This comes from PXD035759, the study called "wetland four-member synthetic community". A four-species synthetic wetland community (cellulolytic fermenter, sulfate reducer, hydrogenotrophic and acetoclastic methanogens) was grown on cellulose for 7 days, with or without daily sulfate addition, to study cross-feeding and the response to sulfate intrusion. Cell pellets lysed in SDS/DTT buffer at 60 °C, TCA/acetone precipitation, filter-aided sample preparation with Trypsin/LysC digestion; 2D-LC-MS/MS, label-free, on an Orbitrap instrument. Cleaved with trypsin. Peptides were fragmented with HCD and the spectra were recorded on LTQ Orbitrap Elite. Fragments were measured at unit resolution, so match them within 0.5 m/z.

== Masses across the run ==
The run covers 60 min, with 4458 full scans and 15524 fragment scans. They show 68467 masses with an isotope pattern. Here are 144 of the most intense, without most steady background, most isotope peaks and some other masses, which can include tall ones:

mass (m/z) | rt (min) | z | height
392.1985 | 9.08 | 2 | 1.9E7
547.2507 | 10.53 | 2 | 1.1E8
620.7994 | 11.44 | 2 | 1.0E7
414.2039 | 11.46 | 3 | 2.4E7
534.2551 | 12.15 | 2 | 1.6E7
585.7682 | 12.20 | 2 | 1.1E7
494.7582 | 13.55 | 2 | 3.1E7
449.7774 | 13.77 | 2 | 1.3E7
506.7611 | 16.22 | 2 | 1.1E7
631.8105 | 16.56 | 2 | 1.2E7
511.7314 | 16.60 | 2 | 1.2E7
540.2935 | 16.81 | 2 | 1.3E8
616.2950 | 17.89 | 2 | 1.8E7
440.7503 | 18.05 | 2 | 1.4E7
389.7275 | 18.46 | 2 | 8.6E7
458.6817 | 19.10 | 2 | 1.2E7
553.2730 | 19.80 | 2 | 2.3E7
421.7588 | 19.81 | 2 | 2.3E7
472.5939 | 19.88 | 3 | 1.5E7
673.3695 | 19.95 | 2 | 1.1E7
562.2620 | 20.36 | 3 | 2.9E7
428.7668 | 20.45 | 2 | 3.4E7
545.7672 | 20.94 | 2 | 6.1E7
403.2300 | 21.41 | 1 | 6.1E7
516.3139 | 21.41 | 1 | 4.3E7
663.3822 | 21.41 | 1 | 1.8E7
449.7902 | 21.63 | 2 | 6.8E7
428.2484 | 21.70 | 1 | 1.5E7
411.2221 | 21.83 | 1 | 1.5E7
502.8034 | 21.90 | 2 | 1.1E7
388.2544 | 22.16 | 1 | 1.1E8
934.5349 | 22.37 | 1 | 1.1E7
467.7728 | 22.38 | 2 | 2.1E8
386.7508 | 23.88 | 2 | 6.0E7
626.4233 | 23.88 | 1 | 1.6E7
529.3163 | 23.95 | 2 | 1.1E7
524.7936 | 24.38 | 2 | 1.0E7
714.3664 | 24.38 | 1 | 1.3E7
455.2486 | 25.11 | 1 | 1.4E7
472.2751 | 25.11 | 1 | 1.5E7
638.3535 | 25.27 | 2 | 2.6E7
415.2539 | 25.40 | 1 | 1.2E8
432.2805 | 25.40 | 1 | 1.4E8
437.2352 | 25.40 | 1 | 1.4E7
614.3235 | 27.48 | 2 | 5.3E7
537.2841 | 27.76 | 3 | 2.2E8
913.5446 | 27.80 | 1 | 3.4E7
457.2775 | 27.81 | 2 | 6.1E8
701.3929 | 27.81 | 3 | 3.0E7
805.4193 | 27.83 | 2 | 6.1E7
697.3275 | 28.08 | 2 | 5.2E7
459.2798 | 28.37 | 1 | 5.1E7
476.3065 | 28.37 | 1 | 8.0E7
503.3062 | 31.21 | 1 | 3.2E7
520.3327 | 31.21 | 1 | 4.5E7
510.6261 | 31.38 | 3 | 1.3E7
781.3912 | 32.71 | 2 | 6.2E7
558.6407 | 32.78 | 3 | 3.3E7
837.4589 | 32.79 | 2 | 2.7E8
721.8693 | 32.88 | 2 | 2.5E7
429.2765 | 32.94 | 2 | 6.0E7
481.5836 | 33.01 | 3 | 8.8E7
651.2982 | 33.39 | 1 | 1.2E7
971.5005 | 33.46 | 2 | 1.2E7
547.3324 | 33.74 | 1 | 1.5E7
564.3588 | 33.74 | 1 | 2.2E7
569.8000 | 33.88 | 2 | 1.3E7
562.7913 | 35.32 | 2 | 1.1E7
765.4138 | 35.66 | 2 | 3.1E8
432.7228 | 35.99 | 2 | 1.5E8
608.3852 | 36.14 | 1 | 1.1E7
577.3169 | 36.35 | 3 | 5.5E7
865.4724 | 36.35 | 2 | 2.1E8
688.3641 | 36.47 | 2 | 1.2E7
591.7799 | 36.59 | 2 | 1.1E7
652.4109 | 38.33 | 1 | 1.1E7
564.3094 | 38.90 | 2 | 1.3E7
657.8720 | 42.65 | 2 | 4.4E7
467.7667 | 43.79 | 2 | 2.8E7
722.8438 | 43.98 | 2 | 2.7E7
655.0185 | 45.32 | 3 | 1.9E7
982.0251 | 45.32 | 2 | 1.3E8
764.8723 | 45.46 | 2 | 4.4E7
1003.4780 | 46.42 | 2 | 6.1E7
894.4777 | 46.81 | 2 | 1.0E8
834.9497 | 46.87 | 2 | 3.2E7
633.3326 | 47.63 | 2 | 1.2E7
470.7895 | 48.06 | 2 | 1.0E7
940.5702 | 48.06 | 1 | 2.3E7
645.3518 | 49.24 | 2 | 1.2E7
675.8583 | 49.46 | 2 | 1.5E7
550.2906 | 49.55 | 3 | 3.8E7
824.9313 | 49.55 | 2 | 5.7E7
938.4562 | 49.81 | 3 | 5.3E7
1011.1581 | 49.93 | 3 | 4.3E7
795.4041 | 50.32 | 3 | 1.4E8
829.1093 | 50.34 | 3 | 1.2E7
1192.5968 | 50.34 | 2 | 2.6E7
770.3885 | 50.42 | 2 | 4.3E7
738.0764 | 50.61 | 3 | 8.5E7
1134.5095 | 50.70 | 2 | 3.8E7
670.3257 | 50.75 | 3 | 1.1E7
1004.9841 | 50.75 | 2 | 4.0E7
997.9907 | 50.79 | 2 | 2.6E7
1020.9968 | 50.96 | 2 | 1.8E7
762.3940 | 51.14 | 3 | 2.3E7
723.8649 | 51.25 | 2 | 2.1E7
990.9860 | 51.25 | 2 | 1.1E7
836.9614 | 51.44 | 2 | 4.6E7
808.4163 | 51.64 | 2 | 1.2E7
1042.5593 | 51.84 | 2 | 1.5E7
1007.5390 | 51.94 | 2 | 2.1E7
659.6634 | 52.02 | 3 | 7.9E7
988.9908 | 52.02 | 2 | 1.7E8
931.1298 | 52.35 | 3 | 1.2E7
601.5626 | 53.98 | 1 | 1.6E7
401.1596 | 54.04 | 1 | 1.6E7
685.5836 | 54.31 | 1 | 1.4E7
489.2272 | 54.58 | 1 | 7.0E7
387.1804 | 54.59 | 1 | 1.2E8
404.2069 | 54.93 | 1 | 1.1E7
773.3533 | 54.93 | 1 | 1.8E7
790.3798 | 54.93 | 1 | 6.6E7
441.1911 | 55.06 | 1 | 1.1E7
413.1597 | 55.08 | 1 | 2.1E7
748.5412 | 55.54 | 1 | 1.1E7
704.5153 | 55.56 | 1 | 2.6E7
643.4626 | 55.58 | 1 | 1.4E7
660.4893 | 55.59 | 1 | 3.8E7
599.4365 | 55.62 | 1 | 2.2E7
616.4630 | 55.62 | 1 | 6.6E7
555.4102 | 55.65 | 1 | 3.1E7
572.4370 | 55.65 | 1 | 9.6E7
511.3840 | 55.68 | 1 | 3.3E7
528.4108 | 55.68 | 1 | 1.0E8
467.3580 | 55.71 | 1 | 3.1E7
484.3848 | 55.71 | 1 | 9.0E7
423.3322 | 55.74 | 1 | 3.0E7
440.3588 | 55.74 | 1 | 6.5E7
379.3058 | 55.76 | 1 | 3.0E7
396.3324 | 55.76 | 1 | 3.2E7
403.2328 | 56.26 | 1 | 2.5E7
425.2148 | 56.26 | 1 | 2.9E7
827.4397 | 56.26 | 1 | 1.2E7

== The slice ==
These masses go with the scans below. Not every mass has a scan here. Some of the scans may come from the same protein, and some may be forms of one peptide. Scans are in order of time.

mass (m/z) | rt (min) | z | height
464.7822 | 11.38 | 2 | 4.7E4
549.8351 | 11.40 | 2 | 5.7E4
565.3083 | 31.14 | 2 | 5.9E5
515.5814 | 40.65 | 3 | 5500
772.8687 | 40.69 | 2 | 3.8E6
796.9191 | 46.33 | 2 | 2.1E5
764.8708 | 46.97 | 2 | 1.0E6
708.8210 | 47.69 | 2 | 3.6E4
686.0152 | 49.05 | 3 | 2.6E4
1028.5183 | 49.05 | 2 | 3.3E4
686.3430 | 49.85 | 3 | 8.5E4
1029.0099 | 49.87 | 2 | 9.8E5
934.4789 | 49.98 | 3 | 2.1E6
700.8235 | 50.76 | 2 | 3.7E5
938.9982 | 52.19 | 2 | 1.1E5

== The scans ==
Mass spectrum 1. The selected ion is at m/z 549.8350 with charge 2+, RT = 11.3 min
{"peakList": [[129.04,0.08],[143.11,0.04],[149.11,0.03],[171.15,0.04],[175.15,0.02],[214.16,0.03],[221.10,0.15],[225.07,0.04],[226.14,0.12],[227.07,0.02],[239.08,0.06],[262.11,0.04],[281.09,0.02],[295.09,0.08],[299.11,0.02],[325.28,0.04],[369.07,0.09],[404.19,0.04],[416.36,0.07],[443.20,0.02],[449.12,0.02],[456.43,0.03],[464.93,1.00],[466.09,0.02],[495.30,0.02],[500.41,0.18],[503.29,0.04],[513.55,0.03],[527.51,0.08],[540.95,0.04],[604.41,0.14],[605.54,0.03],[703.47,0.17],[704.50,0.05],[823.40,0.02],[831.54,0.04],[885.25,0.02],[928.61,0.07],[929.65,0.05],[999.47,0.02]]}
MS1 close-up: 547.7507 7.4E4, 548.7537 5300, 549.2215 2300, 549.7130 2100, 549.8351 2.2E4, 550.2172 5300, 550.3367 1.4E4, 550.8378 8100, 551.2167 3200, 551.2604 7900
Potential peptides:
  VAPKVTVASAR, confident, 99%
Protein: SLH domain-containing protein (Ccel_3398, B8I1Q1)
Ion assignments: 175.15 (y1), 404.19 (y4), 503.29 (y5), 604.41 (y6), 703.47 (y7), 831.54 (y8), 416.36 (y8^2), 928.61 (y9), 464.93 (y9^2), 500.41 (y10^2), 171.15 (b2), 495.30 (b5), 143.11 (a2), 540.95 (p-H2O^2), 605.54 (y6 M+1), 704.50 (y7 M+1), 929.65 (y9 M+1)

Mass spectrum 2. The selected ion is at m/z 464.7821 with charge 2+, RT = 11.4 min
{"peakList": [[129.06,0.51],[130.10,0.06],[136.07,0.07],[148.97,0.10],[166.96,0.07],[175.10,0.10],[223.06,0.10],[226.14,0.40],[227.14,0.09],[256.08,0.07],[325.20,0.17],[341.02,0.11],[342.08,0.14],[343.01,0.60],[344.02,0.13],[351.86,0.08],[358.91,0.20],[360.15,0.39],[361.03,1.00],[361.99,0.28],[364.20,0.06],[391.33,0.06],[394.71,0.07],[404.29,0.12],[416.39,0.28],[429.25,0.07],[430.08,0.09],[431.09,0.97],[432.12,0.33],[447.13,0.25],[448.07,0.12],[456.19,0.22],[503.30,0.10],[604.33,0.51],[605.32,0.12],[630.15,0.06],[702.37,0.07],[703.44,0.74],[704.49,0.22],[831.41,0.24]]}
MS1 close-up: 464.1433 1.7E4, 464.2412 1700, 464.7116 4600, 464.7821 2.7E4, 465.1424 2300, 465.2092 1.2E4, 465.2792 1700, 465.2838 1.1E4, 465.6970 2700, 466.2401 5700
Against scan 1, the neutral mass is about 170.11 Da lighter. The two peak together, so the shorter may have broken off the longer in the ion source. Shared peaks include scan 1's y1, y4, y5, y6, y7, y8 and y8^2. Moved by the same mass: that scan's b5 to 325.20 (b3 here).
Potential peptides:
  PKVTVASAR, confident, 99%
Protein: SLH domain-containing protein (Ccel_3398, B8I1Q1)
Ion assignments: 175.10 (y1), 404.29 (y4), 503.30 (y5), 604.33 (y6), 703.44 (y7), 831.41 (y8), 416.39 (y8^2), 226.14 (b2), 325.20 (b3), 605.32 (y6 M+1), 704.49 (y7 M+1)

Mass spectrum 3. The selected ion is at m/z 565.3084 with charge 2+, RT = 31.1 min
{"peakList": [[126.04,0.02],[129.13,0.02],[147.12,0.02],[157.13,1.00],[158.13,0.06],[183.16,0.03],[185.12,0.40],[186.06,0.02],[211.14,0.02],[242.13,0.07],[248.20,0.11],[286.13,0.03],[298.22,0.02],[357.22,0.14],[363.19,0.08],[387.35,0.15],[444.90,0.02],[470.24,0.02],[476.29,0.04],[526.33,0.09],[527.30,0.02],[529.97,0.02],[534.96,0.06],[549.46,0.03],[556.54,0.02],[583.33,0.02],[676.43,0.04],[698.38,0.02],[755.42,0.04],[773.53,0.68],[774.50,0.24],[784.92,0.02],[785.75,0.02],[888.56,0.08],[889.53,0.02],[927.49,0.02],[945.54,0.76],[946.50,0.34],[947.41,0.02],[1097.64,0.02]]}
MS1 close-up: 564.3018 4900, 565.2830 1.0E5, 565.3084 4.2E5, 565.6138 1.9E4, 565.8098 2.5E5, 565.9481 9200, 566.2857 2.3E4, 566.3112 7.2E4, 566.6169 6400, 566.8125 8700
Potential peptides:
  AIGDPLSIDTK, confident, 99%
Protein: SLH domain-containing protein (Ccel_3398, B8I1Q1)
Ion assignments: 147.12 (y1), 248.20 (y2), 363.19 (y3), 476.29 (y4), 676.43 (y6), 773.53 (y7), 387.35 (y7^2), 888.56 (y8), 444.90 (y8^2), 945.54 (y9), 529.97 (y10^2), 185.12 (b2), 242.13 (b3), 357.22 (b4), 129.13 (y1-H2O), 755.42 (y7-H2O), 927.49 (y9-H2O), 549.46 (b6-H2O), 157.13 (a2), 556.54 (p-H2O^2), 774.50 (y7 M+1), 889.53 (y8 M+1), 946.50 (y9 M+1)

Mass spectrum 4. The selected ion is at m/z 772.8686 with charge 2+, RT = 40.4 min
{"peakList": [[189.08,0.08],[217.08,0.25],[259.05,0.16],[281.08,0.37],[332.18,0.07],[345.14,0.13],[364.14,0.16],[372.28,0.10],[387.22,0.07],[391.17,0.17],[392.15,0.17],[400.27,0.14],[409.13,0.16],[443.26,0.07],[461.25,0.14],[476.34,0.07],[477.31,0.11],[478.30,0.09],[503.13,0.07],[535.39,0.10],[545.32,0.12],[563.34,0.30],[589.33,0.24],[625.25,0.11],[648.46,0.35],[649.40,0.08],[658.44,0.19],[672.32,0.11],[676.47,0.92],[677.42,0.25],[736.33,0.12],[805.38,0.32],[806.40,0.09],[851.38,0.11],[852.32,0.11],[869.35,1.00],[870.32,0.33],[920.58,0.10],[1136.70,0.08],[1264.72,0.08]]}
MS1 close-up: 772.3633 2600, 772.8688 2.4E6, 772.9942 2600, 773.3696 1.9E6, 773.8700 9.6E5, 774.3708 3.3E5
Potential peptides:
  KASIYIPFSEQM[+15.9949]D, confident, 99%
Protein: SLH domain-containing protein (Ccel_3398, B8I1Q1)
Ion assignments: 281.08 (y2), 409.13 (y3), 625.25 (y5), 869.35 (y7), 400.27 (b4), 563.34 (b5), 676.47 (b6), 387.22 (b7^2), 920.58 (b8), 1136.70 (b10), 1264.72 (b11), 391.17 (y3-H2O), 851.38 (y7-H2O), 852.32 (y7-NH3), 545.32 (b5-H2O), 658.44 (b6-H2O), 259.05 (a3), 372.28 (a4), 535.39 (a5), 648.46 (a6), 677.42 (b6 M+1), 870.32 (y7 M+1)

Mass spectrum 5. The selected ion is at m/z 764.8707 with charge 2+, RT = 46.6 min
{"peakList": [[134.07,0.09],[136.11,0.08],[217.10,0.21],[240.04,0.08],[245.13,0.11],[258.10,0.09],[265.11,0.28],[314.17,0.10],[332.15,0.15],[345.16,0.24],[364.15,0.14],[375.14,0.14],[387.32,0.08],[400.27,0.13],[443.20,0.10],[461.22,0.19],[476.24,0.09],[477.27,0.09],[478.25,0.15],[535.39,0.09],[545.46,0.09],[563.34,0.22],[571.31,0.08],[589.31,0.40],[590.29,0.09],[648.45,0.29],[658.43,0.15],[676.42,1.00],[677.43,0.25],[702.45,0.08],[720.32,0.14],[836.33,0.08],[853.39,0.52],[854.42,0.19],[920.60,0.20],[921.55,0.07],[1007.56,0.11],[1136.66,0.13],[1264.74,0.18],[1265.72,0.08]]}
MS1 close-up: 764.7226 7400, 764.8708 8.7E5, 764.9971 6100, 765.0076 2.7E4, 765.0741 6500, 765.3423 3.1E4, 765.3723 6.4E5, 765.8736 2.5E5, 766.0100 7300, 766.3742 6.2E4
Relative to scan 4, this peptide measures about 16.00 Da lighter. Shared peaks include scan 4's b4, b5, b6, b7^2, b8, b10 and b11. Moved by the same mass: scan 4's y2 to 265.11, y7 to 853.39.
Potential peptides:
  KASIYIPFSEQMD, confident, 99%
Protein: SLH domain-containing protein (Ccel_3398, B8I1Q1)
Ion assignments: 134.07 (y1), 265.11 (y2), 853.39 (y7), 400.27 (b4), 563.34 (b5), 676.42 (b6), 387.32 (b7^2), 920.60 (b8), 1007.56 (b9), 1136.66 (b10), 1264.74 (b11), 375.14 (y3-H2O), 836.33 (y7-NH3), 545.46 (b5-H2O), 658.43 (b6-H2O), 535.39 (a5), 648.45 (a6), 136.11 (imm(Y)), 677.43 (b6 M+1), 854.42 (y7 M+1), 921.55 (b8 M+1), 1265.72 (b11 M+1)

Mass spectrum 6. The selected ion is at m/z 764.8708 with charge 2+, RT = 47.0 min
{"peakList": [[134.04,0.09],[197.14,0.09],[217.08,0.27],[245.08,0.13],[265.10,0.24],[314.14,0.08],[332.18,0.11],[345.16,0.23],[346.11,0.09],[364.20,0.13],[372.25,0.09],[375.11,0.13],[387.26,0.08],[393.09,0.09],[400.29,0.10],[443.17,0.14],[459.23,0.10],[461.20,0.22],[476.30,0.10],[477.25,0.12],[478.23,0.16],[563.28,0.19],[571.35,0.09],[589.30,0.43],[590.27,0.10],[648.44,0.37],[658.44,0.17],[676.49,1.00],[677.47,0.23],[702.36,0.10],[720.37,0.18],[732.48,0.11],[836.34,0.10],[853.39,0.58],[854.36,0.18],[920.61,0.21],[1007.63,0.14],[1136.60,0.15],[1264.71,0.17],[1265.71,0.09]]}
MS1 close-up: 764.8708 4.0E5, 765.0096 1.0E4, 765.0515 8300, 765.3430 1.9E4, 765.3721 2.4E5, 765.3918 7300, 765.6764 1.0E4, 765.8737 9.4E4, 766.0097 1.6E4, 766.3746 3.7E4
Same precursor as scan 5 and at about the same time. Recurring here: scan 5's b7^2, b8, b9, b10, b11, y1, y2 and y7.
Potential peptides:
  KASIYIPFSEQMD, confident, 99%
Protein: SLH domain-containing protein (Ccel_3398, B8I1Q1)
Ion assignments: 134.04 (y1), 265.10 (y2), 393.09 (y3), 853.39 (y7), 400.29 (b4), 563.28 (b5), 676.49 (b6), 387.26 (b7^2), 920.61 (b8), 1007.63 (b9), 1136.60 (b10), 1264.71 (b11), 375.11 (y3-H2O), 836.34 (y7-NH3), 658.44 (b6-H2O), 372.25 (a4), 648.44 (a6), 677.47 (b6 M+1), 854.36 (y7 M+1), 1265.71 (b11 M+1)

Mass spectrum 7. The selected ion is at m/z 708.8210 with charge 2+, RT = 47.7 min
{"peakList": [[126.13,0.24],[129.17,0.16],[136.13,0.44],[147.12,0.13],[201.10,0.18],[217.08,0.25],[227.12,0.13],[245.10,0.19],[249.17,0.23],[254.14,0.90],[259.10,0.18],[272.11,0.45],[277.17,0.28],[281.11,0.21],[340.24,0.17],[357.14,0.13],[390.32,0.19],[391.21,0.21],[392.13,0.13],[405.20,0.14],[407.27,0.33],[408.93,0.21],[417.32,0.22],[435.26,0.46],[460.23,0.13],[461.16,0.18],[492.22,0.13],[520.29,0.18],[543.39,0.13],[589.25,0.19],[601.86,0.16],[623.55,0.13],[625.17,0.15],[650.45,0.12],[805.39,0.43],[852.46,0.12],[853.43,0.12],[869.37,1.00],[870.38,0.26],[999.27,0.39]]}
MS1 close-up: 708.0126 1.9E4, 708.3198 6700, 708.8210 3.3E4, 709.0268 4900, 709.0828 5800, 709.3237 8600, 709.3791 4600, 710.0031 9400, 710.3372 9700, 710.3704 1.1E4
Relative to scan 4, the neutral mass is about 128.10 Da lighter. The peaks in common include that scan's y2, y5 and y7. Shifted by that mass: scan 4's b4 to 272.11 (b3 here), b5 to 435.26 (b4 here).
Potential peptides:
  ASIYIPFSEQM[+15.9949]D, confident, 99%
Protein: SLH domain-containing protein (Ccel_3398, B8I1Q1)
Ion assignments: 281.11 (y2), 625.17 (y5), 869.37 (y7), 272.11 (b3), 435.26 (b4), 391.21 (y3-H2O), 254.14 (b3-H2O), 417.32 (b4-H2O), 407.27 (a4), 520.29 (a5), 136.13 (imm(Y)), 870.38 (y7 M+1)

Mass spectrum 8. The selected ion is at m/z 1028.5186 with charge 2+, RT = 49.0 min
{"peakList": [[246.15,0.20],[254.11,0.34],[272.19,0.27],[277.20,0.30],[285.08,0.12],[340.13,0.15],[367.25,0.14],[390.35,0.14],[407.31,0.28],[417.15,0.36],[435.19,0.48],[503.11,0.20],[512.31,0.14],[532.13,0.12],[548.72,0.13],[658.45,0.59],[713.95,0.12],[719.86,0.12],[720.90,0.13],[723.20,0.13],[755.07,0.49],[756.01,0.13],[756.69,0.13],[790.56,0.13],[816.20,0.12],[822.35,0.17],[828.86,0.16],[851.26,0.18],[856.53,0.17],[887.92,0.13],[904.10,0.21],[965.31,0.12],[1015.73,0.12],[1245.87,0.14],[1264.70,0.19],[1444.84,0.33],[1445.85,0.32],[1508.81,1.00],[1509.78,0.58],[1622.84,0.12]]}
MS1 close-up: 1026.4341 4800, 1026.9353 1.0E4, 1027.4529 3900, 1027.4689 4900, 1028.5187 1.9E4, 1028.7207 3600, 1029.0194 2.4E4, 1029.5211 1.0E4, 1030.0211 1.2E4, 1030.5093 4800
Against scan 7, the neutral mass is about 639.40 Da heavier. Shared peaks include scan 7's b3 and b4. Shifted by that mass: that scan's y5 to 1264.70 (y11 here), y7 to 1508.81 (y13 here).
Potential peptides:
  ASIYIPFSEQM[+15.9949]DPTTLVK, probable, 90%
Protein: SLH domain-containing protein (Ccel_3398, B8I1Q1)
Ion assignments: 246.15 (y2), 658.45 (y6), 1264.70 (y11), 1508.81 (y13), 755.07 (y13^2), 272.19 (b3), 435.19 (b4), 254.11 (b3-H2O), 417.15 (b4-H2O), 407.31 (a4), 1509.78 (y13 M+1)

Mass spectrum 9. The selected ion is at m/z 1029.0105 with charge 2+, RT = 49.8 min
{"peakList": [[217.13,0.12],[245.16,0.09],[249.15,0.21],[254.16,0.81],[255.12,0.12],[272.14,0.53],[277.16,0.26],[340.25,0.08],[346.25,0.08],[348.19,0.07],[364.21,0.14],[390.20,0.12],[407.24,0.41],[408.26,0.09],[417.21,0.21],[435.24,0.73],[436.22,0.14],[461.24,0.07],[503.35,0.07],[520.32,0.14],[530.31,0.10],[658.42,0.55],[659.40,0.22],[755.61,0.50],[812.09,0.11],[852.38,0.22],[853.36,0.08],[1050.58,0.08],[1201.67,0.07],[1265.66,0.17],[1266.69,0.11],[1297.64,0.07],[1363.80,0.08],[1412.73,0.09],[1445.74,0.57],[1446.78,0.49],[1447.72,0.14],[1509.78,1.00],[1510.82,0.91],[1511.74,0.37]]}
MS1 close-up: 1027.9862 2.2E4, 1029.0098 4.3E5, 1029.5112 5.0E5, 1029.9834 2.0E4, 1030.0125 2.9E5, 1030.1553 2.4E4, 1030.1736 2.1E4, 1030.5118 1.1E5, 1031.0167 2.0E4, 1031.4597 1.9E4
Against scan 8, this peptide measures about 0.98 Da heavier. The peaks in common include that scan's b3, b4 and y6.
Potential peptides:
  ASIYIPFSEQ[+0.9840]M[+15.9949]DPTTLVK, likely, 80%
Protein: SLH domain-containing protein (Ccel_3398, B8I1Q1), if the peptide is right
Ion assignments: 658.42 (y6), 1265.66 (y11), 1412.73 (y12), 1509.78 (y13), 755.61 (y13^2), 812.09 (y14^2), 272.14 (b3), 435.24 (b4), 254.16 (b3-H2O), 417.21 (b4-H2O), 530.31 (b5-H2O), 407.24 (a4), 520.32 (a5), 436.22 (b4 M+1), 659.40 (y6 M+1), 1266.69 (y11 M+1), 1510.82 (y13 M+1)

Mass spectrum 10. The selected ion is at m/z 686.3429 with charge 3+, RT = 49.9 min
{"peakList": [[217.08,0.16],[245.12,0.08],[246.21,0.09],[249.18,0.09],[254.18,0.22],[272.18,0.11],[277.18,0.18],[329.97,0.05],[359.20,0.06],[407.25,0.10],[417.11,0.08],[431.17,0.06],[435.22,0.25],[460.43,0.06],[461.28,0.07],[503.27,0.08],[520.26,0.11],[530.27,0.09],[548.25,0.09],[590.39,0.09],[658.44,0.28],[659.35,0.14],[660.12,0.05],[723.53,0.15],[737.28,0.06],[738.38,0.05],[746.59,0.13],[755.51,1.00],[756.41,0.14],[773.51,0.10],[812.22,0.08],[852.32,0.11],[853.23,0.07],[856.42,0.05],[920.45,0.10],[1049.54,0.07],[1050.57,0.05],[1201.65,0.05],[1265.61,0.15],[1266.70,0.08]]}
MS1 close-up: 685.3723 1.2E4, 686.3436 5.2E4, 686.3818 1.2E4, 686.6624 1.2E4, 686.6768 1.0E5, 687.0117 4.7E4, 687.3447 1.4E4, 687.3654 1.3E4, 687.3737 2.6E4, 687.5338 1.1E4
Relative to scan 8, the neutral mass is about 0.98 Da heavier. The peaks in common include scan 8's b3, b4, y2, y6 and y13^2.
Potential peptides:
  ASIYIPFSEQ[+0.9840]M[+15.9949]DPTTLVK, probable, 95%
Protein: SLH domain-containing protein (Ccel_3398, B8I1Q1)
Ion assignments: 246.21 (y2), 359.20 (y3), 460.43 (y4), 658.44 (y6), 329.97 (y6^2), 773.51 (y7), 920.45 (y8), 1049.54 (y9), 1265.61 (y11), 755.51 (y13^2), 812.22 (y14^2), 272.18 (b3), 435.22 (b4), 548.25 (b5), 746.59 (y13-H2O^2), 254.18 (b3-H2O), 530.27 (b5-H2O), 407.25 (a4), 520.26 (a5), 659.35 (y6 M+1), 1050.57 (y9 M+1), 1266.70 (y11 M+1)

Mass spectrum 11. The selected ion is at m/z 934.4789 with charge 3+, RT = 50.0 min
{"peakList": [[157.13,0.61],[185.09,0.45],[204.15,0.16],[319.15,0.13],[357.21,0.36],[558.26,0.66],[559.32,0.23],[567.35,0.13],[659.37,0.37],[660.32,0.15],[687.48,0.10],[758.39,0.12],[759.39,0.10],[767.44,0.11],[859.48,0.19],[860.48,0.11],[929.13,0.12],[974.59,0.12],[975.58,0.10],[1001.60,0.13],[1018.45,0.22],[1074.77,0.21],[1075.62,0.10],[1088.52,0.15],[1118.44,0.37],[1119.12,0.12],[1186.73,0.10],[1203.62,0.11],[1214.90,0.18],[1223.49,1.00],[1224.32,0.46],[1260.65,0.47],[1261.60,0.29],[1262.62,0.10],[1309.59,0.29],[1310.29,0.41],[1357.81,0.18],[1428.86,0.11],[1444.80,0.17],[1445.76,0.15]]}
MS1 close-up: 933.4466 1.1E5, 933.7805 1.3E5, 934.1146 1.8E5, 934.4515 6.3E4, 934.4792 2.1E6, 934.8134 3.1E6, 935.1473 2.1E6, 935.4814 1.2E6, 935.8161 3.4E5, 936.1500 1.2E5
Compared with scan 3, the neutral mass is about 1671.81 Da heavier. Shared peaks include scan 3's b2 and b4. Moved by the same mass, divided by the ion's charge: scan 3's y7^2 to 1223.49 (y24^2 here).
Potential peptides:
  AIGDPLSIDTKFVALGDNDTVTPAADGK, confident, 99%
Protein: SLH domain-containing protein (Ccel_3398, B8I1Q1)
Ion assignments: 204.15 (y2), 319.15 (y3), 558.26 (y6), 659.37 (y7), 758.39 (y8), 859.48 (y9), 974.59 (y10), 1088.52 (y11), 1203.62 (y12), 1260.65 (y13), 687.48 (y14^2), 1444.80 (y15), 1018.45 (y20^2), 1074.77 (y21^2), 1118.44 (y22^2), 1223.49 (y24^2), 1309.59 (y26^2), 185.09 (b2), 357.21 (b4), 567.35 (b6), 767.44 (b8), 1357.81 (b13), 1428.86 (b14), 157.13 (a2), 559.32 (y6 M+1), 660.32 (y7 M+1), 860.48 (y9 M+1), 1261.60 (y13 M+1), 1445.76 (y15 M+1)

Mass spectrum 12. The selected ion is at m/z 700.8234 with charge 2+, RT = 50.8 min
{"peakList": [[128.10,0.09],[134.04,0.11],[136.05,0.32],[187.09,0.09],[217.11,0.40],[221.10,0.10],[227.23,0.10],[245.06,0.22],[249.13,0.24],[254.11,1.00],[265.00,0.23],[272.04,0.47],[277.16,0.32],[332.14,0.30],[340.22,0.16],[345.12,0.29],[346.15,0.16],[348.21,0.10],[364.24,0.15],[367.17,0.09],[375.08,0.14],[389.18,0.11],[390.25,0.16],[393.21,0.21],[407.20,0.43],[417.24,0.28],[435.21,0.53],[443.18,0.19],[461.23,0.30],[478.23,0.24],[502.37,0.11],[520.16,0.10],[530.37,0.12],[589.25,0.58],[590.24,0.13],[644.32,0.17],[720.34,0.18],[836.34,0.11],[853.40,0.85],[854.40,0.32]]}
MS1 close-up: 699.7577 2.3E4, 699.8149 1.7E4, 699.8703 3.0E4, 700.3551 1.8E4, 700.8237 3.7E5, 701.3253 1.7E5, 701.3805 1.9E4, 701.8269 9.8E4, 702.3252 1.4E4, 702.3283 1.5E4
Compared with scan 7, the neutral mass is about 16.00 Da lighter. Recurring here: scan 7's b3 and b4. Shifted by that mass: that scan's y2 to 265.00, y7 to 853.40.
Potential peptides:
  ASIYIPFSEQMD, confident, 99%
Protein: SLH domain-containing protein (Ccel_3398, B8I1Q1)
Ion assignments: 134.04 (y1), 265.00 (y2), 393.21 (y3), 853.40 (y7), 272.04 (b3), 435.21 (b4), 375.08 (y3-H2O), 836.34 (y7-NH3), 254.11 (b3-H2O), 417.24 (b4-H2O), 530.37 (b5-H2O), 407.20 (a4), 520.16 (a5), 136.05 (imm(Y)), 854.40 (y7 M+1)

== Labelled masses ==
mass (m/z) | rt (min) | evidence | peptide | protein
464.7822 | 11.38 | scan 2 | PKVTVASAR | SLH domain-containing protein (B8I1Q1)
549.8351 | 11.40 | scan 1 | VAPKVTVASAR | SLH domain-containing protein (B8I1Q1)
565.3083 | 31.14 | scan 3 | AIGDPLSIDTK | SLH domain-containing protein (B8I1Q1)
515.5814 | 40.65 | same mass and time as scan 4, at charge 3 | KASIYIPFSEQM[+15.9949]D | SLH domain-containing protein (B8I1Q1)
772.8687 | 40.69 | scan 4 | KASIYIPFSEQM[+15.9949]D | SLH domain-containing protein (B8I1Q1)
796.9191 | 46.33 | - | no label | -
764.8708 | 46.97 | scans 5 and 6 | KASIYIPFSEQMD | SLH domain-containing protein (B8I1Q1)
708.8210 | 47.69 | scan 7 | ASIYIPFSEQM[+15.9949]D | SLH domain-containing protein (B8I1Q1)
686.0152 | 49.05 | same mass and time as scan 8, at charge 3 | ASIYIPFSEQM[+15.9949]DPTTLVK | SLH domain-containing protein (B8I1Q1)
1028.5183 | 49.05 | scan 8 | ASIYIPFSEQM[+15.9949]DPTTLVK | SLH domain-containing protein (B8I1Q1)
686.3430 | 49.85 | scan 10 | ASIYIPFSEQ[+0.9840]M[+15.9949]DPTTLVK | SLH domain-containing protein (B8I1Q1)
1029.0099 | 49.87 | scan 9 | ASIYIPFSEQ[+0.9840]M[+15.9949]DPTTLVK (uncertain) | SLH domain-containing protein (B8I1Q1), if the peptide is right
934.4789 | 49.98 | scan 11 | AIGDPLSIDTKFVALGDNDTVTPAADGK | SLH domain-containing protein (B8I1Q1)
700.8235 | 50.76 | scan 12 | ASIYIPFSEQMD | SLH domain-containing protein (B8I1Q1)
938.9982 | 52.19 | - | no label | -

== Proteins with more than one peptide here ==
- Scans 1, 2, 3, 4, 5, 6, 7, 8, 10, 11 and 12: 7 peptides of SLH domain-containing protein (Ccel_3398, B8I1Q1). These scans cover residues 647-657, 671-689 and 695-722 of its 974 residues. Scan 9 may belong here too.